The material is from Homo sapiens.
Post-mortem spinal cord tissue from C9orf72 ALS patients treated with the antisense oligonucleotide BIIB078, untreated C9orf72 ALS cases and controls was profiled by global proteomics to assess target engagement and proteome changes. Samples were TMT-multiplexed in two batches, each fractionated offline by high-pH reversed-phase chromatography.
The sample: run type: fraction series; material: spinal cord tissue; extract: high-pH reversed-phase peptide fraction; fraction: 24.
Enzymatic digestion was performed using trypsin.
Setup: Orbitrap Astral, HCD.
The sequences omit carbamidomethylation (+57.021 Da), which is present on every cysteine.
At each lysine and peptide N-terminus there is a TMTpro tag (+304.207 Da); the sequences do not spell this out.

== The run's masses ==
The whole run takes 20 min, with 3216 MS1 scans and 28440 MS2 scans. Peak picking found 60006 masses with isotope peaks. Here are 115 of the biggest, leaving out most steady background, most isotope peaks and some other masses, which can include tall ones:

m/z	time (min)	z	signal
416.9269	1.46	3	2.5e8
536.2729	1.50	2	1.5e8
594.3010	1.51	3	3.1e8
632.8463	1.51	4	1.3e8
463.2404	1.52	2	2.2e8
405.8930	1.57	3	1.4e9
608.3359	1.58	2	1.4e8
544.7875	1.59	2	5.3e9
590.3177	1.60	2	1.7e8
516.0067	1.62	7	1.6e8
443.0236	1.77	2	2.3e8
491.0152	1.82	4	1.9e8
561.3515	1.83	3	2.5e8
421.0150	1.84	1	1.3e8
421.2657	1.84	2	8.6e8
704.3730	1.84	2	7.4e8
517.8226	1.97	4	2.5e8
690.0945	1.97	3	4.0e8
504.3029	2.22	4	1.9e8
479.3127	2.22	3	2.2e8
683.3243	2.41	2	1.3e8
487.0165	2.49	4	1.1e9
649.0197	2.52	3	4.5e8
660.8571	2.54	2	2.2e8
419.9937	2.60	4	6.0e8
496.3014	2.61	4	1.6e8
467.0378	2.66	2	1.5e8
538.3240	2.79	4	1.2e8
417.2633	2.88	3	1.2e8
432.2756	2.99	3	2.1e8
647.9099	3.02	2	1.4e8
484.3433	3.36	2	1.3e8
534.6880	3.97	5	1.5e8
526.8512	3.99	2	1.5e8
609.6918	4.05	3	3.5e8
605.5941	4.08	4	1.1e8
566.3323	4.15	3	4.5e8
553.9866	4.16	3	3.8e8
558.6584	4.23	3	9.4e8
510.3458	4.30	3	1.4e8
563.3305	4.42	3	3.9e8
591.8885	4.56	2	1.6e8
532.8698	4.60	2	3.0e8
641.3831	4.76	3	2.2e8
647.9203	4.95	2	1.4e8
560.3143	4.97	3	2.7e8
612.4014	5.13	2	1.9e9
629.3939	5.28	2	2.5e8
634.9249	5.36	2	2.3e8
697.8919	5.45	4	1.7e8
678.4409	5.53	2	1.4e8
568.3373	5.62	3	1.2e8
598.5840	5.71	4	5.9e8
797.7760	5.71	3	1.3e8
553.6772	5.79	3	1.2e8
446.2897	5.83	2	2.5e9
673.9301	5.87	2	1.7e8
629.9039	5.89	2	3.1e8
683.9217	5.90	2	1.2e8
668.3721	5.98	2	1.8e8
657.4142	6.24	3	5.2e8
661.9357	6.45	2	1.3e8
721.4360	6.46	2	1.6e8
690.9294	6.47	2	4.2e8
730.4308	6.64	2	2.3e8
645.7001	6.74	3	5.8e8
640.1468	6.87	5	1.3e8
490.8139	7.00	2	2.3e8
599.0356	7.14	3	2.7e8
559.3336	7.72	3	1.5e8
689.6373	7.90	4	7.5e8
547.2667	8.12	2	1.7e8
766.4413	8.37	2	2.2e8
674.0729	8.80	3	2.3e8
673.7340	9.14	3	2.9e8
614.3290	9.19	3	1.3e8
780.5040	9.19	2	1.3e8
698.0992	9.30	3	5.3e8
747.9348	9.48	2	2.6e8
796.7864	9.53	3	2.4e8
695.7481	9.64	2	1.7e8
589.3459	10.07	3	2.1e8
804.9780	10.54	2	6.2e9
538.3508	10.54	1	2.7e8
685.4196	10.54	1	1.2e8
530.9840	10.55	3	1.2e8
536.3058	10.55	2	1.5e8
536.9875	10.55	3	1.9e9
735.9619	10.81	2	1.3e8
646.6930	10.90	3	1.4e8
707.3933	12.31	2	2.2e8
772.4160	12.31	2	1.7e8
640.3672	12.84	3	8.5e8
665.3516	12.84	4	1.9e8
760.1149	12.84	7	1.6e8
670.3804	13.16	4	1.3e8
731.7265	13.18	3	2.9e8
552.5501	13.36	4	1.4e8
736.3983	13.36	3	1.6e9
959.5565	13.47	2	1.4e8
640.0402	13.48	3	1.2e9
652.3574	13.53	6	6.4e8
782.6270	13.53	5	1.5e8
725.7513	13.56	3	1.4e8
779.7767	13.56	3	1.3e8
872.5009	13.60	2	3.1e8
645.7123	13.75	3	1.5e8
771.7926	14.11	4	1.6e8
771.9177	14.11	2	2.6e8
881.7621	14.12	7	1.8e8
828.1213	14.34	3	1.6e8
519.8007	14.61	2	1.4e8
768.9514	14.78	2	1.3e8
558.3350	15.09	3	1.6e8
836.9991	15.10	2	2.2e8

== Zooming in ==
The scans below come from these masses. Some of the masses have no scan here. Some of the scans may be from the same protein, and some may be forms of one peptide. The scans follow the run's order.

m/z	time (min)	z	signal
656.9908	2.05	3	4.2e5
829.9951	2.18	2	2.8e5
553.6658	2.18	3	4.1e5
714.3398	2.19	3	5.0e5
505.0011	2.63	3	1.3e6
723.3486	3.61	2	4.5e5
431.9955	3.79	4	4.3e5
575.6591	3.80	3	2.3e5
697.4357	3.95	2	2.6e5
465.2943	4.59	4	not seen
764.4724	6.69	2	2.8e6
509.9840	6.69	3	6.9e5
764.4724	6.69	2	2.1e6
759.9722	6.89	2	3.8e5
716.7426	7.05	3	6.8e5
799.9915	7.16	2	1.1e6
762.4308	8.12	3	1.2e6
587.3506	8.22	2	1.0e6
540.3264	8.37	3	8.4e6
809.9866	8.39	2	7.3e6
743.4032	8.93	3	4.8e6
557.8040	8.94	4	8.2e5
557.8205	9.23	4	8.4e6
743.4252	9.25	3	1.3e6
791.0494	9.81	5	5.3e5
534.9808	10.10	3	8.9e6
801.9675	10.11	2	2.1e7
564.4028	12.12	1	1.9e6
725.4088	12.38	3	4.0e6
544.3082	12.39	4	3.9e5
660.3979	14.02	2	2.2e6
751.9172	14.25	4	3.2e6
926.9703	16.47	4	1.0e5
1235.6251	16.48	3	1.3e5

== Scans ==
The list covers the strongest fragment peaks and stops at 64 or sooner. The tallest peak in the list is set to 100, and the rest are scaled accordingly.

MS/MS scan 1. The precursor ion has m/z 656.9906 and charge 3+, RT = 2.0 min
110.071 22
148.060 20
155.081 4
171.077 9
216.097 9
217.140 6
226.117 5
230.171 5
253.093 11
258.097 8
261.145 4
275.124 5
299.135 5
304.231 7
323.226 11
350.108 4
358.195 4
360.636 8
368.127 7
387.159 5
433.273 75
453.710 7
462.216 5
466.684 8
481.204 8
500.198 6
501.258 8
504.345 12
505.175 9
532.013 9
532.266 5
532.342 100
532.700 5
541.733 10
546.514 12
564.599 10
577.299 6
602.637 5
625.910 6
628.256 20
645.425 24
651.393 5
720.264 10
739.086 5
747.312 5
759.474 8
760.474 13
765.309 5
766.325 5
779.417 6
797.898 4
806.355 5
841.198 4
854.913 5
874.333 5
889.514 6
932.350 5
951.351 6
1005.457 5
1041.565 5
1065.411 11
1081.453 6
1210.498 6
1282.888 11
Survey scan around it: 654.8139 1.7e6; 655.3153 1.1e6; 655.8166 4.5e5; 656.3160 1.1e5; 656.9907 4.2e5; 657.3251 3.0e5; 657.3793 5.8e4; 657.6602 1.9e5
Annotated peaks:
- 148.060: y1 +E
- 261.145: y2 +L
- 628.256: y5 +HDD
- 765.309: y6 +H
- 1081.453: y9 +TSQ
- 1210.498: y10 +E
- 433.273: b1 +Q
- 532.342: b2 +V
- 645.425: b3 +I
- 759.474: b4 +N
- 854.913: b12^2+
- 747.312: y6-H2O
- 504.345: a2
- 216.097: int SQ
- 253.093: int HD
- 275.124: int HH
- 481.204: int HDDL
- 505.175: int HHDD
- 110.071: imm H
Sequence: QVINETSQHHDDLE
Certainty: 99%
Protein: Vimentin (VIM, P08670)

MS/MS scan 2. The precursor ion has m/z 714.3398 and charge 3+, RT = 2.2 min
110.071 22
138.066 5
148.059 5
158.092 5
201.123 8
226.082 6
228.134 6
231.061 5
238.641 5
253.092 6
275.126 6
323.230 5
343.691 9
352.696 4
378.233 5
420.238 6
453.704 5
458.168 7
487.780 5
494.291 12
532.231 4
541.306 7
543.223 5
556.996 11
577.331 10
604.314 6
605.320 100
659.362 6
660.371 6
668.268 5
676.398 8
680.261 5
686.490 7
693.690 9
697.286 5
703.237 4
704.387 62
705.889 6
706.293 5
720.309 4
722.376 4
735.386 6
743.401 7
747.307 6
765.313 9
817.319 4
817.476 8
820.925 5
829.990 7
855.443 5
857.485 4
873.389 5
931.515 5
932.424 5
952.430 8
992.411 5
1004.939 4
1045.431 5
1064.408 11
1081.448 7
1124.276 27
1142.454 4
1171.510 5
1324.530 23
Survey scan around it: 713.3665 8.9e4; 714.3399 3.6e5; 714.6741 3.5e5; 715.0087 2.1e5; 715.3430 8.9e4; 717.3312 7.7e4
Compared with scan 1, this peptide measures about 172.05 Da heavier. Recurring here: that scan's y1, y6 and y9. Shifted by that mass: scan 1's b1 to 605.320 (b3 here), b2 to 704.387 (b4 here), b3 to 817.476 (b5 here), b4 to 931.515 (b6 here).
Annotated peaks:
- 148.059: y1 +E
- 765.313: y6
- 1081.448: y9 +TSQ
- 1324.530: y11 +NE
- 420.238: b1 +D
- 605.320: b3 +GQ
- 704.387: b4 +V
- 817.476: b5 +I
- 931.515: b6 +N
- 747.307: y6-H2O
- 1064.408: y9-NH3
- 532.231: y9-H2O^2+
- 932.424: b14-NH3^2+
- 577.331: a3
- 228.134: int QV
- 231.061: int DD
- 253.092: int HD
- 275.126: int HH
- 110.071: imm H
Sequence: DGQVINETSQHHDDLE
Certainty: 99%
Protein: Vimentin (VIM, P08670)

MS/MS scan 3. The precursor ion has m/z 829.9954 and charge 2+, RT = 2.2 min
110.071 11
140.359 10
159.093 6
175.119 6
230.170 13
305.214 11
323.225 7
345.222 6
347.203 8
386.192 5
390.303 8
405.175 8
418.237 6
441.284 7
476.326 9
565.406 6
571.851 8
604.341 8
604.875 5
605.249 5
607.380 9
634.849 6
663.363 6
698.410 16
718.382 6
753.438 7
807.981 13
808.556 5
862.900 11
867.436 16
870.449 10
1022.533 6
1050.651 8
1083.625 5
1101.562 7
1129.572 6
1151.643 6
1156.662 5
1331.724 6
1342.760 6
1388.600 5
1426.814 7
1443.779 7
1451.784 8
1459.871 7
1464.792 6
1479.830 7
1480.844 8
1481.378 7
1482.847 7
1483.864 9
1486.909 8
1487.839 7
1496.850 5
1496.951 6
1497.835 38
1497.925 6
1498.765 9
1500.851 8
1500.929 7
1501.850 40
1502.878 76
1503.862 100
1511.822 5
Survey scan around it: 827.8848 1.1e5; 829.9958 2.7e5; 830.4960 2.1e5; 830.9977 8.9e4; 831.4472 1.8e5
Annotated peaks:
- 175.119: y1 +R
- 347.203: y3 +TA
- 418.237: y4 +A
- 604.341: y6 +SV
- 718.382: y7 +N
- 571.851: b5^2+
- 698.410: b8-H2O^2+
- 305.214: intact tag
Sequence: KGFNSVATAR
Certainty: 90%
Protein: Epoxide hydrolase 1 (EPHX1, P07099)

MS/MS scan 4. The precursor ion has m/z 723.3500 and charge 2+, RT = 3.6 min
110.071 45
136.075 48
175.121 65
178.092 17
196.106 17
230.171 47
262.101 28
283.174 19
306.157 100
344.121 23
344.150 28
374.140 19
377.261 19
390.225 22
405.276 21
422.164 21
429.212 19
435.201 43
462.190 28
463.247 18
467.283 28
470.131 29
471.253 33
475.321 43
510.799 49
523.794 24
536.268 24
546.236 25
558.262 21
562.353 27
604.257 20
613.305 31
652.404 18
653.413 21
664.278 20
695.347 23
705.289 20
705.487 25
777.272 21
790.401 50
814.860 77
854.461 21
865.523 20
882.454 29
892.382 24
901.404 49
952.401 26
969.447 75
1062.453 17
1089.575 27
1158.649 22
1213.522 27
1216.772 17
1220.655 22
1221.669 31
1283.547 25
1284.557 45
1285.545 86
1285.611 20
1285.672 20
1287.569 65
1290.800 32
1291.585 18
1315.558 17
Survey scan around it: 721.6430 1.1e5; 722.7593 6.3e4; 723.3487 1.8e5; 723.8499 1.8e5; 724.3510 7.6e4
Annotated peaks:
- 175.121: y1 +R
- 306.157: y2 +M
- 435.201: y3 +E
- 969.447: y7
- 882.454: b5
- 546.236: y4-H2O
- 952.401: y7-NH3
- 562.353: a3
- 854.461: a5
- 136.075: imm Y
Sequence: GDLYEEEMR
Certainty: 98%
Protein: Vimentin (VIM, P08670)

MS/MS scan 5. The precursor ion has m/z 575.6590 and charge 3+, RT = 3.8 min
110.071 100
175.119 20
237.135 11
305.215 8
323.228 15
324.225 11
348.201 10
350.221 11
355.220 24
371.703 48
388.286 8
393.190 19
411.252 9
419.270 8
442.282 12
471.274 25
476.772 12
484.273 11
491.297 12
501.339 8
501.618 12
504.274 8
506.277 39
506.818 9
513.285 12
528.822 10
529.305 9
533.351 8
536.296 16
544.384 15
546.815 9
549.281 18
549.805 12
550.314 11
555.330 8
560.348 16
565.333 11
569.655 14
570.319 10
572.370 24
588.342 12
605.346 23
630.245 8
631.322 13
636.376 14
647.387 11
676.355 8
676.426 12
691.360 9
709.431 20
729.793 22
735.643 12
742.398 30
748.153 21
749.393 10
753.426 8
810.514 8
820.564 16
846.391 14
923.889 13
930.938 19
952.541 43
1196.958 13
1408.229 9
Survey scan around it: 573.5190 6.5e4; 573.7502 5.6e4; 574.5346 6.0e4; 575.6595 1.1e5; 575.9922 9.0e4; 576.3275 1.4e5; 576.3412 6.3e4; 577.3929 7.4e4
Annotated peaks:
- 175.119: y1 +R
- 393.190: y3 +SM
- 506.277: y4 +I
- 605.346: y5 +V
- 742.398: y6 +H
- 371.703: y6^2+
- 952.541: y8 +PL
- 476.772: y8^2+
- 565.333: b2 +M(+15.99)L
- 636.376: b3 +A
- 536.296: y9-H2O^2+
- 572.370: b3-CH4SO
- 709.431: b4-CH4SO
- 569.655: precursor-H2O^3+
- 348.201: int HPL
- 647.387: int PLHVIS
- 110.071: imm H
- 305.215: intact tag
Sequence: M(+15.99)LAHPLHVISMR
Certainty: 99%
Protein: Mitochondrial carrier homolog 1 (MTCH1, Q9NZJ7)

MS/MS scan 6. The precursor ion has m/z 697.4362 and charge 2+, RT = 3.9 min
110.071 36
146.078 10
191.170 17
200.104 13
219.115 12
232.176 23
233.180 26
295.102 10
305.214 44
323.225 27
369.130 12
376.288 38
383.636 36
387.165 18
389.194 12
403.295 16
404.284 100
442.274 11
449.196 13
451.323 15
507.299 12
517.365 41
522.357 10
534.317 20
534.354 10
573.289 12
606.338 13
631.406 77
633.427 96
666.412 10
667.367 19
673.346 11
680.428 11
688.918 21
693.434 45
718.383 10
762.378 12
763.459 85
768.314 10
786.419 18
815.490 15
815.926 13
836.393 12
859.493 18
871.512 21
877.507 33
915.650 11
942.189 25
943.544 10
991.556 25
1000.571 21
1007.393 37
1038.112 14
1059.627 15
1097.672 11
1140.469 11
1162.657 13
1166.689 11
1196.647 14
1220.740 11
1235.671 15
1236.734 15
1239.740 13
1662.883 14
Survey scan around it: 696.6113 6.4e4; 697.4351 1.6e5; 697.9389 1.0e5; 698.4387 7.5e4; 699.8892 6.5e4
Annotated peaks:
- 451.323: y1 +K
- 522.357: y2 +A
- 666.412: y4 +SG
- 763.459: y5 +P
- 877.507: y6 +N
- 404.284: b1 +V
- 517.365: b2 +L
- 631.406: b3 +N
- 815.490: b5 +PS
- 943.544: b7 +GA
- 859.493: y6-H2O
- 376.288: a1
- 688.918: precursor-NH3^2+
- 305.214: intact tag
Sequence: VLNPSGAK
Certainty: 99%
Protein: Filamin-C (FLNC, Q14315)

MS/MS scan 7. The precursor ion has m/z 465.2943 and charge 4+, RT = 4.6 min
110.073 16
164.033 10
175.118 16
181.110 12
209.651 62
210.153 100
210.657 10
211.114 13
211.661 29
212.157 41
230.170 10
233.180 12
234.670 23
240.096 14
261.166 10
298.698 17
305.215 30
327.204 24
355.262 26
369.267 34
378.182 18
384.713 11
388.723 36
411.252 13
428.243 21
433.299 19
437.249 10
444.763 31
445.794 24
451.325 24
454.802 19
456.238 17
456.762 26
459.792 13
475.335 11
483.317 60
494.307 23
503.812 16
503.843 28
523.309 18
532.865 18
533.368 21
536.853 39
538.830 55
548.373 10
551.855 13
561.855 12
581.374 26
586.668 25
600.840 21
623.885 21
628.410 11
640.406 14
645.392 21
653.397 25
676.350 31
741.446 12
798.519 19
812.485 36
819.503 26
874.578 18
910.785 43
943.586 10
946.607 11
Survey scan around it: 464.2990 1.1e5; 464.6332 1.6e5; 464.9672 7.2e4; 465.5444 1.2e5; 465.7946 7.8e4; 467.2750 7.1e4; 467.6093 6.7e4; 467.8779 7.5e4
Annotated peaks: no ion series assigned
Sequence: no peptide assigned

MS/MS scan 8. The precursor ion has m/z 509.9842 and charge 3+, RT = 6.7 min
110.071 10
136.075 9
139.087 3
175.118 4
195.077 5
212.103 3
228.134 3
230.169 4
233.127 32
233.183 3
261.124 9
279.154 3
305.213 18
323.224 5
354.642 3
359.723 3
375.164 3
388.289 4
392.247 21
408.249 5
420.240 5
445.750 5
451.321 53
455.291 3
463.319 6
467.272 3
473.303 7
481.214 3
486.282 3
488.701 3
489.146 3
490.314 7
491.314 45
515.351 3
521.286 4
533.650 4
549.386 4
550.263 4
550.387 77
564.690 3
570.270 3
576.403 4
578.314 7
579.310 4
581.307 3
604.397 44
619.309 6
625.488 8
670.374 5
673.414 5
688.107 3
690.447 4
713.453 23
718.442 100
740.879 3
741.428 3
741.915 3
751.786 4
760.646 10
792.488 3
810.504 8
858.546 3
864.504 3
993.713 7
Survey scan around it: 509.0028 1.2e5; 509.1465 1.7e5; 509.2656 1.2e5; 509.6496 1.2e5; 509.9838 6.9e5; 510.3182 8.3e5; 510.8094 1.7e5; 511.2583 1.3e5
Annotated peaks:
- 451.321: y1 +K
- 550.387: y2 +V
- 713.453: y3 +Y
- 810.504: y4 +P
- 392.247: b1 +S
- 491.314: b2 +V
- 604.397: b3 +L
- 718.442: b4 +N
- 792.488: y4-H2O
- 473.303: b2-H2O
- 463.319: a2
- 576.403: a3
- 690.447: a4
- 212.103: int NP
- 228.134: int LN
- 233.127: int PY-CO
- 261.124: int PY
- 375.164: int NPY
- 136.075: imm Y
- 305.213: intact tag
Sequence: SVLNPYVK
Certainty: 99%
Protein: ATP synthase peripheral stalk subunit OSCP, mitochondrial (ATP5PO, P48047)

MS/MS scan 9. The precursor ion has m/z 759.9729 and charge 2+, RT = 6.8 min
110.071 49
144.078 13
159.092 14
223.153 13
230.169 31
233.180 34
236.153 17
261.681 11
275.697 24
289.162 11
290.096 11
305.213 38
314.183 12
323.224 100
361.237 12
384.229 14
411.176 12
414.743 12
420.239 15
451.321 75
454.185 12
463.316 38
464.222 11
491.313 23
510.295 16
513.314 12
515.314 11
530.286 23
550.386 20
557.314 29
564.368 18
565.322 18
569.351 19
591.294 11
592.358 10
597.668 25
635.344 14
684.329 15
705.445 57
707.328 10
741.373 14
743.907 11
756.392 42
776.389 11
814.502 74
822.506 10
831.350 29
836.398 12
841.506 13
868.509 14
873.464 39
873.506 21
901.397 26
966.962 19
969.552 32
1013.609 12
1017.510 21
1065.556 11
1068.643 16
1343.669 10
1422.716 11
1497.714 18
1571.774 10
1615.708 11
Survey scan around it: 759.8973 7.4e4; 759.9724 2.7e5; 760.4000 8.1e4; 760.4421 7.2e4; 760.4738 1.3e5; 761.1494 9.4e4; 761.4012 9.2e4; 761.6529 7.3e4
Annotated peaks:
- 451.321: y1 +K
- 550.386: y2 +V
- 814.502: y4 +YT
- 491.313: b2 +SV
- 592.358: b3 +T
- 705.445: b4 +L
- 868.509: b5 +Y
- 969.552: b6 +T
- 1068.643: b7 +V
- 463.316: a2
- 564.368: a3
- 305.213: intact tag
Sequence: SVTLYTVK
Certainty: 98%
Protein: Neurolysin, mitochondrial (NLN, Q9BYT8)

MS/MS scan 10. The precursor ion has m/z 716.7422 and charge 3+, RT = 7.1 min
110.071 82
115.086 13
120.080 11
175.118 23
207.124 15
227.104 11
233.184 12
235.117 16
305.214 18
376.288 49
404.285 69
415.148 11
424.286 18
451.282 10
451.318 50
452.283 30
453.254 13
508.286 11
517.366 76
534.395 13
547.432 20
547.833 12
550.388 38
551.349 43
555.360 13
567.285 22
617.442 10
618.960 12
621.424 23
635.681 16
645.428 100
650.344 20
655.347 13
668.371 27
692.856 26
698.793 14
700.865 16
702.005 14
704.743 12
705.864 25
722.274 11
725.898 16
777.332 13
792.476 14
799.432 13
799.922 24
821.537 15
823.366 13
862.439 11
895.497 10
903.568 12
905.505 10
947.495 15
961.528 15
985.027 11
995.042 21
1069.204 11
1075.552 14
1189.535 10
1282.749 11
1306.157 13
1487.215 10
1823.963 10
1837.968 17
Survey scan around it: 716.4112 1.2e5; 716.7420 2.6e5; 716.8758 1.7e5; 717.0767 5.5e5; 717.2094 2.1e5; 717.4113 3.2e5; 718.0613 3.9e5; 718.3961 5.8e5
Annotated peaks:
- 451.318: y1 +K
- 550.388: y2 +V
- 621.424: y3 +A
- 821.537: y5 +TV
- 799.432: y12^2+
- 452.283: b1 +F
- 551.349: b2 +V
- 905.505: b5 +PQE
- 799.922: b12^2+
- 547.833: y8-H2O^2+
- 1075.552: b7-H2O
- 705.864: b10-H2O^2+
- 424.286: a1
- 110.071: imm H
- 120.080: imm F
- 305.214: intact tag
Sequence: FVPQEMGPHTVAVK
Certainty: 99%
Protein: Filamin-C (FLNC, Q14315)

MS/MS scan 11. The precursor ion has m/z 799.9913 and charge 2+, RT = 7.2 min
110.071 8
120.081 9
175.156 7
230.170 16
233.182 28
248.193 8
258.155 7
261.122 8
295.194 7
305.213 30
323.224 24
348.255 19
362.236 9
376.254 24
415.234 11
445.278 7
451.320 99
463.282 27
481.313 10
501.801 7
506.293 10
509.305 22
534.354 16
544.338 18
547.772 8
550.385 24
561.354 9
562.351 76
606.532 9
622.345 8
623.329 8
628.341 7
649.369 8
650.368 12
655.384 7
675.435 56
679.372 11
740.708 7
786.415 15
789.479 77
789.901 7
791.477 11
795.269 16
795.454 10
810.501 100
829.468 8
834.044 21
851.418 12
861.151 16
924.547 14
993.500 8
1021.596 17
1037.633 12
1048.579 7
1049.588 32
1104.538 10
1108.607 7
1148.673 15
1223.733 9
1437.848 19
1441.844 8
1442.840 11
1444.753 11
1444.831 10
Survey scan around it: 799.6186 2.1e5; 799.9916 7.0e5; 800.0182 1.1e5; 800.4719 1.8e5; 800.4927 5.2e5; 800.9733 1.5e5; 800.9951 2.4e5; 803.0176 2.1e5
Compared with scan 8, this peptide measures about 71.04 Da heavier. Shared peaks include scan 8's y1, y2 and y4. Shifted by that mass: scan 8's b1 to 463.282 (b2 here), b2 to 562.351 (b3 here), b3 to 675.435 (b4 here), b4 to 789.479 (b5 here).
Annotated peaks:
- 451.320: y1 +K
- 550.385: y2 +V
- 810.501: y4 +PY
- 924.547: y5 +N
- 1037.633: y6 +L
- 1223.733: y8 +SV
- 376.254: b1 +A
- 463.282: b2 +S
- 562.351: b3 +V
- 675.435: b4 +L
- 789.479: b5 +N
- 1049.588: b7 +PY
- 1148.673: b8 +V
- 445.278: b2-H2O
- 544.338: b3-H2O
- 348.255: a1
- 534.354: a3
- 1021.596: a7
- 791.477: precursor-NH3^2+
- 261.122: int PY
- 305.213: intact tag
Sequence: ASVLNPYVK
Certainty: 99%
Protein: ATP synthase peripheral stalk subunit OSCP, mitochondrial (ATP5PO, P48047)

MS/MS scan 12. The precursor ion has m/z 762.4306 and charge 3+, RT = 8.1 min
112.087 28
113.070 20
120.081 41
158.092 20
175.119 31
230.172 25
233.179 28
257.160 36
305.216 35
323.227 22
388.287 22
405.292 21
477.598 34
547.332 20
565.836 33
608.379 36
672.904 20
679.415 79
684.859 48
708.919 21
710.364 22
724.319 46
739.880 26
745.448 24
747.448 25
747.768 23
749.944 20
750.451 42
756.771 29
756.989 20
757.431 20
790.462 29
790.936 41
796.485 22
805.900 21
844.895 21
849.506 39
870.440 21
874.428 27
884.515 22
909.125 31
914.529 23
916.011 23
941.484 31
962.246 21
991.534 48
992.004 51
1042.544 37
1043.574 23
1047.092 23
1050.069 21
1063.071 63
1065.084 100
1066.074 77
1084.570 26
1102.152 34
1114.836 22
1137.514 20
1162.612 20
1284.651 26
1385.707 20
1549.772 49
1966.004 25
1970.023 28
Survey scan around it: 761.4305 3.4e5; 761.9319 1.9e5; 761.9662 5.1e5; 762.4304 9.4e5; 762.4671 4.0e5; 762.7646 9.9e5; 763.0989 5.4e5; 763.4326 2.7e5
Annotated peaks:
- 175.119: y1 +R
- 870.440: y7
- 941.484: y8 +A
- 1042.544: y9 +T
- 1284.651: y11 +EI
- 1385.707: y12 +T
- 565.836: b4^2+
- 672.904: b6^2+ +IT
- 158.092: y1-NH3
- 257.160: y2-NH3
- 749.944: b8-H2O^2+
- 1047.092: b13-H2O^2+
- 112.087: imm R-NH3
- 120.081: imm F
- 305.216: intact tag
Sequence: KYTEITATYFQGVR
Certainty: 99%
Protein: Glycogen debranching enzyme (AGL, P35573)

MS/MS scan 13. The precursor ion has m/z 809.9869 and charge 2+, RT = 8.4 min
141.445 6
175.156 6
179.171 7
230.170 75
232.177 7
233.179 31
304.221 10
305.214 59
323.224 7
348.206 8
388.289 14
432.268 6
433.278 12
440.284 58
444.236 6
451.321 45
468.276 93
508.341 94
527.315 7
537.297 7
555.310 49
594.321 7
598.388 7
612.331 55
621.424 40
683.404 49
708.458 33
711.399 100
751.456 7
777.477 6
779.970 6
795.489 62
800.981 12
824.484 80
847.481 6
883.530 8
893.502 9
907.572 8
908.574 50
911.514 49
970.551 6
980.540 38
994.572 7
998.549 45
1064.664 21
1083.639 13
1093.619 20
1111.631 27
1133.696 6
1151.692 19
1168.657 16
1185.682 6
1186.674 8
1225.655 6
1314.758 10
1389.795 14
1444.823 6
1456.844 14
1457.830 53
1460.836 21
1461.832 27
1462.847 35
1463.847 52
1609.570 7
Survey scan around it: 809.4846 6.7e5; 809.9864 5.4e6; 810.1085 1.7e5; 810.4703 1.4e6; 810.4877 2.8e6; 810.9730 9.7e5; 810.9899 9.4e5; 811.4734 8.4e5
Annotated peaks:
- 451.321: y1 +K
- 508.341: y2 +G
- 621.424: y3 +I
- 708.458: y4 +S
- 795.489: y5 +S
- 908.574: y6 +L
- 1064.664: y8 +GV
- 1151.692: y9 +S
- 468.276: b1 +Y
- 555.310: b2 +S
- 612.331: b3 +G
- 711.399: b4 +V
- 824.484: b5 +L
- 911.514: b6 +S
- 998.549: b7 +S
- 1111.631: b8 +I
- 1168.657: b9 +G
- 777.477: y5-H2O
- 537.297: b2-H2O
- 594.321: b3-H2O
- 893.502: b6-H2O
- 980.540: b7-H2O
- 1093.619: b8-H2O
- 440.284: a1
- 527.315: a2
- 683.404: a4
- 970.551: a7
- 1083.639: a8
- 800.981: precursor-H2O^2+
- 305.214: intact tag
Sequence: YSGVLSSIGK
Certainty: 99%
Protein: Mitochondrial carrier homolog 1 (MTCH1, Q9NZJ7)

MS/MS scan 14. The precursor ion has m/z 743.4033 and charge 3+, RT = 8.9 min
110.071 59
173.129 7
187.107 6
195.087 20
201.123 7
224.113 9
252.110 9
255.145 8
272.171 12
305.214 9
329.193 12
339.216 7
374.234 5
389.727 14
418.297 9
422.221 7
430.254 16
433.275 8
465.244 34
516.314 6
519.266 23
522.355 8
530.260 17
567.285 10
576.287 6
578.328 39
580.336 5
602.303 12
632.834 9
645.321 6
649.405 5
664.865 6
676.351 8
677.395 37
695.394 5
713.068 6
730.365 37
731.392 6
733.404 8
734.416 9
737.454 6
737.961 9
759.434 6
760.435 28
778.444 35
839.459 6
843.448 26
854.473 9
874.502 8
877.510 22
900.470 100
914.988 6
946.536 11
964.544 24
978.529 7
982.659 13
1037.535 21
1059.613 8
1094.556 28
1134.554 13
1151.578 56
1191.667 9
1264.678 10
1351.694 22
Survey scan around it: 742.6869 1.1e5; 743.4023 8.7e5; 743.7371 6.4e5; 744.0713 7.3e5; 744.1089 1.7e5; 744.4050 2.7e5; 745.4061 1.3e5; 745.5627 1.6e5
Annotated peaks:
- 272.171: y2 +PR
- 329.193: y3 +G
- 602.303: y5 +CL
- 730.365: y7 +GA
- 843.448: y8 +L
- 422.221: y8^2+
- 900.470: y9 +G
- 1037.535: y10 +H
- 519.266: y10^2+
- 1094.556: y11 +G
- 1151.578: y12 +G
- 576.287: y12^2+
- 1264.678: y13 +I
- 632.834: y13^2+
- 1351.694: y14 +S
- 676.351: y14^2+
- 465.244: b1 +C
- 578.328: b2 +L
- 677.395: b3 +V
- 778.444: b4 +T
- 877.510: b5 +V
- 964.544: b6 +S
- 1191.667: b9 +IGG
- 664.865: b10^2+ +H
- 255.145: y2-NH3
- 1134.554: y12-NH3
- 760.435: b4-H2O
- 946.536: b6-H2O
- 1059.613: b7-H2O
- 649.405: a3
- 173.129: int VT-CO
- 187.107: int VS
- 195.087: int GH
- 201.123: int VT
- 252.110: int GGH
- 110.071: imm H
- 305.214: intact tag
Sequence: CLVTVSIGGHGLGACLGPR
Certainty: 99%
Protein: Filamin-C (FLNC, Q14315)

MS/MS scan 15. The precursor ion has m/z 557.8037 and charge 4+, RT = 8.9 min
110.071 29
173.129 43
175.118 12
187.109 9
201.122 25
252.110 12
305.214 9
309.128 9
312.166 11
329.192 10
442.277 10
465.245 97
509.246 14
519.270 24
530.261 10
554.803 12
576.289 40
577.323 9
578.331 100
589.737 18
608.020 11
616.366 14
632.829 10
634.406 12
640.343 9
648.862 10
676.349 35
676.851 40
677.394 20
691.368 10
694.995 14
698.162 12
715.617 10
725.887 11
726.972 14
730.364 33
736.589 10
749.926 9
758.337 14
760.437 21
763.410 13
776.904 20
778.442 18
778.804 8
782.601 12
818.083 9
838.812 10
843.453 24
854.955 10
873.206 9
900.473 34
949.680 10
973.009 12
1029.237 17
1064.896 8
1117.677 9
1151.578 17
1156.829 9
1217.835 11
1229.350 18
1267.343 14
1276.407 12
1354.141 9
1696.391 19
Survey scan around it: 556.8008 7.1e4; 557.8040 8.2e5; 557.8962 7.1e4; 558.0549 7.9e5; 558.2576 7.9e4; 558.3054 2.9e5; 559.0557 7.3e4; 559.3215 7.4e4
Same neutral mass as scan 14, at another charge and at about the same time. The peaks in common include that scan's y7, y8, y9, y10^2+, y12, y12^2+, y13^2+ and y14^2+.
Annotated peaks:
- 175.118: y1 +R
- 329.192: y3 +GP
- 442.277: y4 +L
- 730.364: y7 +GAC
- 843.453: y8 +L
- 900.473: y9 +G
- 519.270: y10^2+ +H
- 1151.578: y12 +GG
- 576.289: y12^2+
- 632.829: y13^2+ +I
- 676.349: y14^2+ +S
- 725.887: y15^2+ +V
- 465.245: b1 +C
- 578.331: b2 +L
- 677.394: b3 +V
- 778.442: b4 +T
- 749.926: b12^2+
- 312.166: y3-NH3
- 760.437: b4-H2O
- 173.129: int VT-CO
- 187.109: int VS
- 201.122: int VT
- 252.110: int GGH
- 309.128: int GGHG
- 110.071: imm H
- 305.214: intact tag
- 676.851: y14^2+ isotope
Sequence: CLVTVSIGGHGLGACLGPR
Certainty: 99%
Protein: Filamin-C (FLNC, Q14315)

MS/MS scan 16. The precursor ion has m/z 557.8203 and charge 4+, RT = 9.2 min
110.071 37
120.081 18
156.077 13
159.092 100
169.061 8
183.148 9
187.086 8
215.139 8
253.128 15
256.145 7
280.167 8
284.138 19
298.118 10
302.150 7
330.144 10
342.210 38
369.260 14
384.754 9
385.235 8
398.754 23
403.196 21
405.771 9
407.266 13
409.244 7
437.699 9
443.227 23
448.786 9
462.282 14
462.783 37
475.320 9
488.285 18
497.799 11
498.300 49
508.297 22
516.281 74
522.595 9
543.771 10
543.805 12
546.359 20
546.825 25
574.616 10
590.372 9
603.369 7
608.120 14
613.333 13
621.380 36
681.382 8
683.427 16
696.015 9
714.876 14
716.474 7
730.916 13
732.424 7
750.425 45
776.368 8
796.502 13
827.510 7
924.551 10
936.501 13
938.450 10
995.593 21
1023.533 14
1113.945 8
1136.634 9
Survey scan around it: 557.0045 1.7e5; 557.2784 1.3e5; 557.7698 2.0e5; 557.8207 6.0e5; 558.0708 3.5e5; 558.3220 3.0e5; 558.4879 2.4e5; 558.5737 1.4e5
Annotated peaks:
- 156.077: y1 +H
- 253.128: y2 +P
- 508.297: y4 +VR
- 621.380: y5 +L
- 750.425: y6 +E
- 936.501: y7 +W
- 1023.533: y8 +S
- 1136.634: y9 +L
- 546.359: b2 +LQ
- 342.210: b3^2+ +H
- 796.502: b4 +I
- 398.754: b4^2+
- 924.551: b5 +Q
- 462.783: b5^2+
- 995.593: b6 +A
- 498.300: b6^2+
- 546.825: b7^2+ +P
- 603.369: b8^2+ +L
- 732.424: y6-H2O
- 730.916: b10-H2O^2+
- 369.260: int LVR
- 110.071: imm H
- 159.092: imm W
Sequence: LQHIQAPLSWELVRPH
Certainty: 99%
Protein: Thiol S-methyltransferase TMT1A (TMT1A, Q9H8H3)

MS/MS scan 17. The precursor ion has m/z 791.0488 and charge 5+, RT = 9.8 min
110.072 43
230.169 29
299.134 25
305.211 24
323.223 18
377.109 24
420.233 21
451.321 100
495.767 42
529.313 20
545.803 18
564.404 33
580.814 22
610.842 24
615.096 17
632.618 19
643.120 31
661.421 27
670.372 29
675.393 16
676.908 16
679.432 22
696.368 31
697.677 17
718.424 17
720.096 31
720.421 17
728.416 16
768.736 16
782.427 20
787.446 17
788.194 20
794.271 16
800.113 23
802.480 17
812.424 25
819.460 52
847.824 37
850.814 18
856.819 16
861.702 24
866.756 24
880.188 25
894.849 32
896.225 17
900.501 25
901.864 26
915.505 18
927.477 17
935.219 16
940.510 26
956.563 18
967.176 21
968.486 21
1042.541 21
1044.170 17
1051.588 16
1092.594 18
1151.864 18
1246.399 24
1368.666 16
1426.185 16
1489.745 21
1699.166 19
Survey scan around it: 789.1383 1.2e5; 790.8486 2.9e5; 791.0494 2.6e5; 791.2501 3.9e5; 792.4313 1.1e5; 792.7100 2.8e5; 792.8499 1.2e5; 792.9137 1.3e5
Annotated peaks:
- 451.321: y1 +K
- 564.404: y2 +L
- 679.432: y3 +D
- 420.233: y4^2+ +C
- 940.510: y5 +T
- 718.424: b3 +YIH
- 495.767: b6^2+ +SAN
- 670.372: b9^2+ +VLH
- 856.819: b17^3+
- 661.421: y3-H2O
- 787.446: b4-H2O
- 377.109: int TCD
- 110.072: imm H
Sequence: YIHSANVLHRDLKPSN(+0.98)LLLNTTCDLK picked at isotope +2
Certainty: 50%
Runners-up: YIHSANVLHRDLKPSNLLLN(+0.98)TTCDLK picked at isotope +2 [30%]
Protein: Mitogen-activated protein kinase 1 (MAPK1, P28482) (or a close relative)

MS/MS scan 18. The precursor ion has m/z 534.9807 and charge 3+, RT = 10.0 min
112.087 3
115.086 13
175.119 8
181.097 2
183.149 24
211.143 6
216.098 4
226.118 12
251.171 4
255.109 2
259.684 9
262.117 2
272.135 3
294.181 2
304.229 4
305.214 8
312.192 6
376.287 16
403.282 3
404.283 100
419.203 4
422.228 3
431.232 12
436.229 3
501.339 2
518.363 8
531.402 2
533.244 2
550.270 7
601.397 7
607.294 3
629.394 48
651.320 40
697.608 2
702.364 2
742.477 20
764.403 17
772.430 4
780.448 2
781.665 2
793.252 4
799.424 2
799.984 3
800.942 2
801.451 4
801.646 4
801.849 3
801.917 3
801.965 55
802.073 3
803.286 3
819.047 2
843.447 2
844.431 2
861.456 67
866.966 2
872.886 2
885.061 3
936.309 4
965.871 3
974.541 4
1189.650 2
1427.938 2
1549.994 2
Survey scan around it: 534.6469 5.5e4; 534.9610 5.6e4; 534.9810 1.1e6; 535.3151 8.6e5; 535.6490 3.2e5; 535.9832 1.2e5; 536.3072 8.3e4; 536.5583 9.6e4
Annotated peaks:
- 175.119: y1 +R
- 436.229: y3 +FN
- 550.270: y4 +N
- 651.320: y5 +T
- 764.403: y6 +I
- 861.456: y7 +P
- 431.232: y7^2+
- 974.541: y8 +L
- 404.283: b1 +V
- 501.339: b2 +P
- 629.394: b3 +Q
- 742.477: b4 +L
- 272.135: y2-NH3
- 419.203: y3-NH3
- 533.244: y4-NH3
- 843.447: y7-H2O
- 844.431: y7-NH3
- 422.228: y7-H2O^2+
- 376.287: a1
- 601.397: a3
- 801.965: precursor^2+
- 183.149: int LP-CO
- 211.143: int LP
- 216.098: int TN
- 226.118: int PQ
- 262.117: int NF
- 294.181: int PIT-H2O
- 312.192: int PIT
- 112.087: imm R-NH3
- 305.214: intact tag
Sequence: VPQLPITNFNR
Certainty: 99%
Protein: Filamin-C (FLNC, Q14315)

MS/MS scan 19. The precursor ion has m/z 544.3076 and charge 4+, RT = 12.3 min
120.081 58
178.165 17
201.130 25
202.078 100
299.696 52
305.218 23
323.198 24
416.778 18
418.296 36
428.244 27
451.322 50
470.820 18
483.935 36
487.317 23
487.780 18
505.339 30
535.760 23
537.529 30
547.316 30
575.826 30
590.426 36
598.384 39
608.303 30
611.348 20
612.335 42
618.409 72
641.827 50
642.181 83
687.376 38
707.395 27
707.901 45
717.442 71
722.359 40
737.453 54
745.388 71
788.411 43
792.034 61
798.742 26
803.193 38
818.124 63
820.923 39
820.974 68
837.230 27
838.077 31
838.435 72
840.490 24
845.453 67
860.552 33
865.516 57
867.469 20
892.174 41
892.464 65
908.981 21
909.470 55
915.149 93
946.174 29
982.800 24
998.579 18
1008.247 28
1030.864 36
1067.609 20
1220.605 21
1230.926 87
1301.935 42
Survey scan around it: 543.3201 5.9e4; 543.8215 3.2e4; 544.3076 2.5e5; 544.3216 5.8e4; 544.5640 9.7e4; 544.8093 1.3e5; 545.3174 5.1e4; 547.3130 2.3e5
Annotated peaks:
- 451.322: y1 +K
- 598.384: y2 +F
- 299.696: y2^2+
- 840.490: y5 +GAN
- 998.579: y7 +GT
- 608.303: y9^2+ +GC
- 722.359: y11^2+ +EV
- 418.296: b1 +L
- 505.339: b2 +S
- 618.409: b3 +L
- 860.552: b5 +LE
- 487.317: b2-H2O
- 590.426: a3
- 120.081: imm F
Sequence: LSLLEVGCGTGANFK
Certainty: 99%
Protein: Thiol S-methyltransferase TMT1A (TMT1A, Q9H8H3)

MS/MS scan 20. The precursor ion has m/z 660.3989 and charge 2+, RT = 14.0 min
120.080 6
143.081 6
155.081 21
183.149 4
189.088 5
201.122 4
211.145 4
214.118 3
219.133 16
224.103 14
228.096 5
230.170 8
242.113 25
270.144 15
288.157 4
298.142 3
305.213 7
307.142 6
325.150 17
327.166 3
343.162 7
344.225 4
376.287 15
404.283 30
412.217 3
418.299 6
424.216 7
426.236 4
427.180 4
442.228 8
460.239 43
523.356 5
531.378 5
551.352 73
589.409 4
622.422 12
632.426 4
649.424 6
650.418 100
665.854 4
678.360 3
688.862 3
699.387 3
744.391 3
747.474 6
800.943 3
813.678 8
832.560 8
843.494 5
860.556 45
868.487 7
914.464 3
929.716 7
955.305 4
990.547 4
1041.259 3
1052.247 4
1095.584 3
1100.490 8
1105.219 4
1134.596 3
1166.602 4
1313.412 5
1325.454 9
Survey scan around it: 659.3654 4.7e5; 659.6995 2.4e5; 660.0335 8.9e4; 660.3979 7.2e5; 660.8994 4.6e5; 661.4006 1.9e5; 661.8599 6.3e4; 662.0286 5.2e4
Annotated peaks:
- 219.133: y2 +TV
- 460.239: y5 +PGS
- 404.283: b1 +V
- 551.352: b2 +F
- 650.418: b3 +V
- 747.474: b4 +P
- 860.556: b5 +L
- 201.122: y2-H2O
- 288.157: y3-H2O
- 442.228: y5-H2O
- 376.287: a1
- 523.356: a2
- 622.422: a3
- 832.560: a5
- 155.081: int PG
- 183.149: int PL-CO
- 189.088: int ST
- 211.145: int PL
- 224.103: int PGS-H2O
- 242.113: int PGS
- 343.162: int PGST
- 120.080: imm F
- 305.213: intact tag
Sequence: VFVPLPGSTV
Certainty: 99%
Protein: Protein odr-4 homolog (ODR4, Q5SWX8)

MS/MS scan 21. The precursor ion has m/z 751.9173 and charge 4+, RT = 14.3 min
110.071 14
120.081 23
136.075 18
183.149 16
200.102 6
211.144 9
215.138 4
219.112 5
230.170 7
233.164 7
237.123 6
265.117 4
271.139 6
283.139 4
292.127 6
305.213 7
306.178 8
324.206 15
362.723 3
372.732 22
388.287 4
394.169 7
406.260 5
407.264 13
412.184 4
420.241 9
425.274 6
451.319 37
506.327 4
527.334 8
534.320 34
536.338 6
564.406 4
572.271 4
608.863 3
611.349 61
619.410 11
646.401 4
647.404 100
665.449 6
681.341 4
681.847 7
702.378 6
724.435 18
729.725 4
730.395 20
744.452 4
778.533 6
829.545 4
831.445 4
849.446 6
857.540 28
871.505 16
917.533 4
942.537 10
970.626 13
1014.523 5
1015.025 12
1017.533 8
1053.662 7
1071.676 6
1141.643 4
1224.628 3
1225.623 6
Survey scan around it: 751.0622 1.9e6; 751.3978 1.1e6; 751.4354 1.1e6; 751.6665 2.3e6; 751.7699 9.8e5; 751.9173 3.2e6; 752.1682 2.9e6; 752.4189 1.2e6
Annotated peaks:
- 451.319: y1 +K
- 611.349: y2 +C
- 306.178: y2^2+
- 724.435: y3 +L
- 362.723: y3^2+
- 871.505: y4 +F
- 942.537: y5 +A
- 1141.643: y7 +AQ
- 406.260: b1 +T
- 534.320: b2 +Q
- 647.404: b3 +I
- 744.452: b4 +P
- 857.540: b5 +I
- 970.626: b6 +L
- 1071.676: b7 +T
- 1053.662: b7-H2O
- 506.327: a2
- 619.410: a3
- 829.545: a5
- 183.149: int IP-CO
- 200.102: int AQ
- 211.144: int IP
- 215.138: int LT
- 219.112: int AF
- 237.123: int TY-CO
- 265.117: int TY
- 271.139: int AAQ
- 292.127: int YQ
- 425.274: int PILT
- 120.081: imm F
- 136.075: imm Y
- 305.213: intact tag
Sequence: TQIPILTYQGGSVEAAQAFLCK picked at isotope +1
Certainty: 99%
Protein: D-glutamate cyclase, mitochondrial (DGLUCY, Q7Z3D6)

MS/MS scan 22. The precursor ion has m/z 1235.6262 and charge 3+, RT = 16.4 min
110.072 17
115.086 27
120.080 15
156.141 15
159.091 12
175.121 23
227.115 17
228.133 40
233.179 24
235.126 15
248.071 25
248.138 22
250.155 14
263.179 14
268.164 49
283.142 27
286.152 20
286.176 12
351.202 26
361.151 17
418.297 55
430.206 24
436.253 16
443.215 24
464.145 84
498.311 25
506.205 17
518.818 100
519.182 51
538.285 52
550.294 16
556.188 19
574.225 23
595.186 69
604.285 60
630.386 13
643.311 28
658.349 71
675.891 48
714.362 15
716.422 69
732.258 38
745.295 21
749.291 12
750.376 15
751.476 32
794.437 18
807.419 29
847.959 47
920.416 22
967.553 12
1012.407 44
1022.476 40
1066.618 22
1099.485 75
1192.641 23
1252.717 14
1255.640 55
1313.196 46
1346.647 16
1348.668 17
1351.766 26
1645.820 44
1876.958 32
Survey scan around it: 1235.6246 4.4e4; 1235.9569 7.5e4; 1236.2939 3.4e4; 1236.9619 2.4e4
Annotated peaks:
- 175.121: y1 +R
- 1346.647: y12
- 1645.820: y15 +LSV
- 418.297: b1 +L
- 716.422: b5
- 967.553: b8 +PPG
- 1066.618: b9 +V
- 1351.766: b11 +WV
- 714.362: y13-H2O^2+
- 120.080: imm F
- 159.091: imm W
Sequence: LGPGSPPGVWVCSTDMLLSVPANPGISWDSFR picked at isotope +1
Certainty: 90%
Protein: L-fucose kinase (FCSK, Q8N0W3)

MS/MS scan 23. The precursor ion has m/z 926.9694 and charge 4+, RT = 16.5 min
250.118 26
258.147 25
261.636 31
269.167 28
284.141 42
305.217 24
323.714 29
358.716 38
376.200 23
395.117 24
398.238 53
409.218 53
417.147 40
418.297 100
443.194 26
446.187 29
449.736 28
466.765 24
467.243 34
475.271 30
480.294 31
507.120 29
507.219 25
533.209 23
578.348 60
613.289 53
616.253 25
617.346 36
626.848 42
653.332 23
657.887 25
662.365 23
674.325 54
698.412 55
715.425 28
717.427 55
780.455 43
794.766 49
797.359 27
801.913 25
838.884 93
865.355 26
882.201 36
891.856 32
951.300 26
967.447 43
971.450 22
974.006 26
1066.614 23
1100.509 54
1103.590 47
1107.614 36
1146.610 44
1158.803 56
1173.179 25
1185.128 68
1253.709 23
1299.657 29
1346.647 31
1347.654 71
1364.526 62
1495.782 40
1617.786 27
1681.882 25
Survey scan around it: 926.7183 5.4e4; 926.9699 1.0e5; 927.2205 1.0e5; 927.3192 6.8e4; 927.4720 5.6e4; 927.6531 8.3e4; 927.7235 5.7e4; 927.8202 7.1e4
Annotated peaks:
- 409.218: y3 +SFR
- 797.359: y6 +SWD
- 967.447: y8 +GI
- 1346.647: y12
- 418.297: b1 +L
- 1066.614: b9
- 507.219: y4-NH3
- 698.412: b5-H2O
- 1681.882: b14-H2O
- 1347.654: y12 isotope
Sequence: LGPGSPPGVWVCSTDMLLSVPANPGISWDSFR picked at isotope +1
Certainty: 60%
Protein: L-fucose kinase (FCSK, Q8N0W3), if the peptide is right

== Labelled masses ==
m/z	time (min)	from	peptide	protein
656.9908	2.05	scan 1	QVINETSQHHDDLE	VIM
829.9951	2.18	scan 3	KGFNSVATAR	EPHX1
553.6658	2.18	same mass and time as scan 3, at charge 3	KGFNSVATAR	EPHX1
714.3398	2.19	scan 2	DGQVINETSQHHDDLE	VIM
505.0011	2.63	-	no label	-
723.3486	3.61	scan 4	GDLYEEEMR	VIM
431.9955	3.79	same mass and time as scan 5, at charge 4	M(+15.99)LAHPLHVISMR	MTCH1
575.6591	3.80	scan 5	M(+15.99)LAHPLHVISMR	MTCH1
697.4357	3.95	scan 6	VLNPSGAK	FLNC
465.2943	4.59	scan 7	no label	-
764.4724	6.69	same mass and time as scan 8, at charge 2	SVLNPYVK	ATP5PO
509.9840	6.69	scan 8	SVLNPYVK	ATP5PO
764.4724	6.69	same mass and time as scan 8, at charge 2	SVLNPYVK	ATP5PO
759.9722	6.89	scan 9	SVTLYTVK	NLN
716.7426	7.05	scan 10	FVPQEMGPHTVAVK	FLNC
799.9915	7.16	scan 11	ASVLNPYVK	ATP5PO
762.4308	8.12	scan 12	KYTEITATYFQGVR	AGL
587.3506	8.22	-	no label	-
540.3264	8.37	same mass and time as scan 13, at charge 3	YSGVLSSIGK	MTCH1
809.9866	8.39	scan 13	YSGVLSSIGK	MTCH1
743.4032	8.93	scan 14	CLVTVSIGGHGLGACLGPR	FLNC
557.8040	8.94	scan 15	CLVTVSIGGHGLGACLGPR	FLNC
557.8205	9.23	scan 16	LQHIQAPLSWELVRPH	TMT1A
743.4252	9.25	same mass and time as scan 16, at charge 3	LQHIQAPLSWELVRPH	TMT1A
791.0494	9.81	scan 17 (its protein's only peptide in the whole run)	YIHSANVLHRDLKPSN(+0.98)LLLNTTCDLK picked at isotope +2 (uncertain)	MAPK1 (or a close relative) (rests on one peptide)
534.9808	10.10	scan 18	VPQLPITNFNR	FLNC
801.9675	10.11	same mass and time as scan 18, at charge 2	VPQLPITNFNR	FLNC
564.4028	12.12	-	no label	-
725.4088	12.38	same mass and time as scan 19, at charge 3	LSLLEVGCGTGANFK	TMT1A
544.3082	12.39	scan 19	LSLLEVGCGTGANFK	TMT1A
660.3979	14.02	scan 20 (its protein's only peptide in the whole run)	VFVPLPGSTV	ODR4 (rests on one peptide)
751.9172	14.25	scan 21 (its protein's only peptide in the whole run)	TQIPILTYQGGSVEAAQAFLCK picked at isotope +1	DGLUCY (rests on one peptide)
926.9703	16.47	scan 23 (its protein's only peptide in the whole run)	LGPGSPPGVWVCSTDMLLSVPANPGISWDSFR picked at isotope +1 (uncertain)	FCSK, if the peptide is right (rests on one peptide)
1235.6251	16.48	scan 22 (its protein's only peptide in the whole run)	LGPGSPPGVWVCSTDMLLSVPANPGISWDSFR picked at isotope +1	FCSK (rests on one peptide)

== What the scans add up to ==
- Scans 1, 2 and 4: 3 peptides of Vimentin (VIM, P08670). These scans cover residues 147-155 and 451-466 of its 466 residues.
- Scans 5 and 13: 2 peptides of Mitochondrial carrier homolog 1 (MTCH1, Q9NZJ7). These scans cover residues 210-221 and 233-242 of its 389 residues.
- Scans 6, 10, 14, 15 and 18: 4 peptides of Filamin-C (FLNC, Q14315). These scans cover residues 173-183, 1292-1299, 1639-1657 and 2278-2291 of its 2725 residues.
- Scans 8 and 11: 2 peptides of ATP synthase peripheral stalk subunit OSCP, mitochondrial (ATP5PO, P48047). These scans cover residues 76-84 of its 213 residues.
- Scans 16 and 19: 2 peptides of Thiol S-methyltransferase TMT1A (TMT1A, Q9H8H3). These scans cover residues 72-86 and 222-237 of its 244 residues.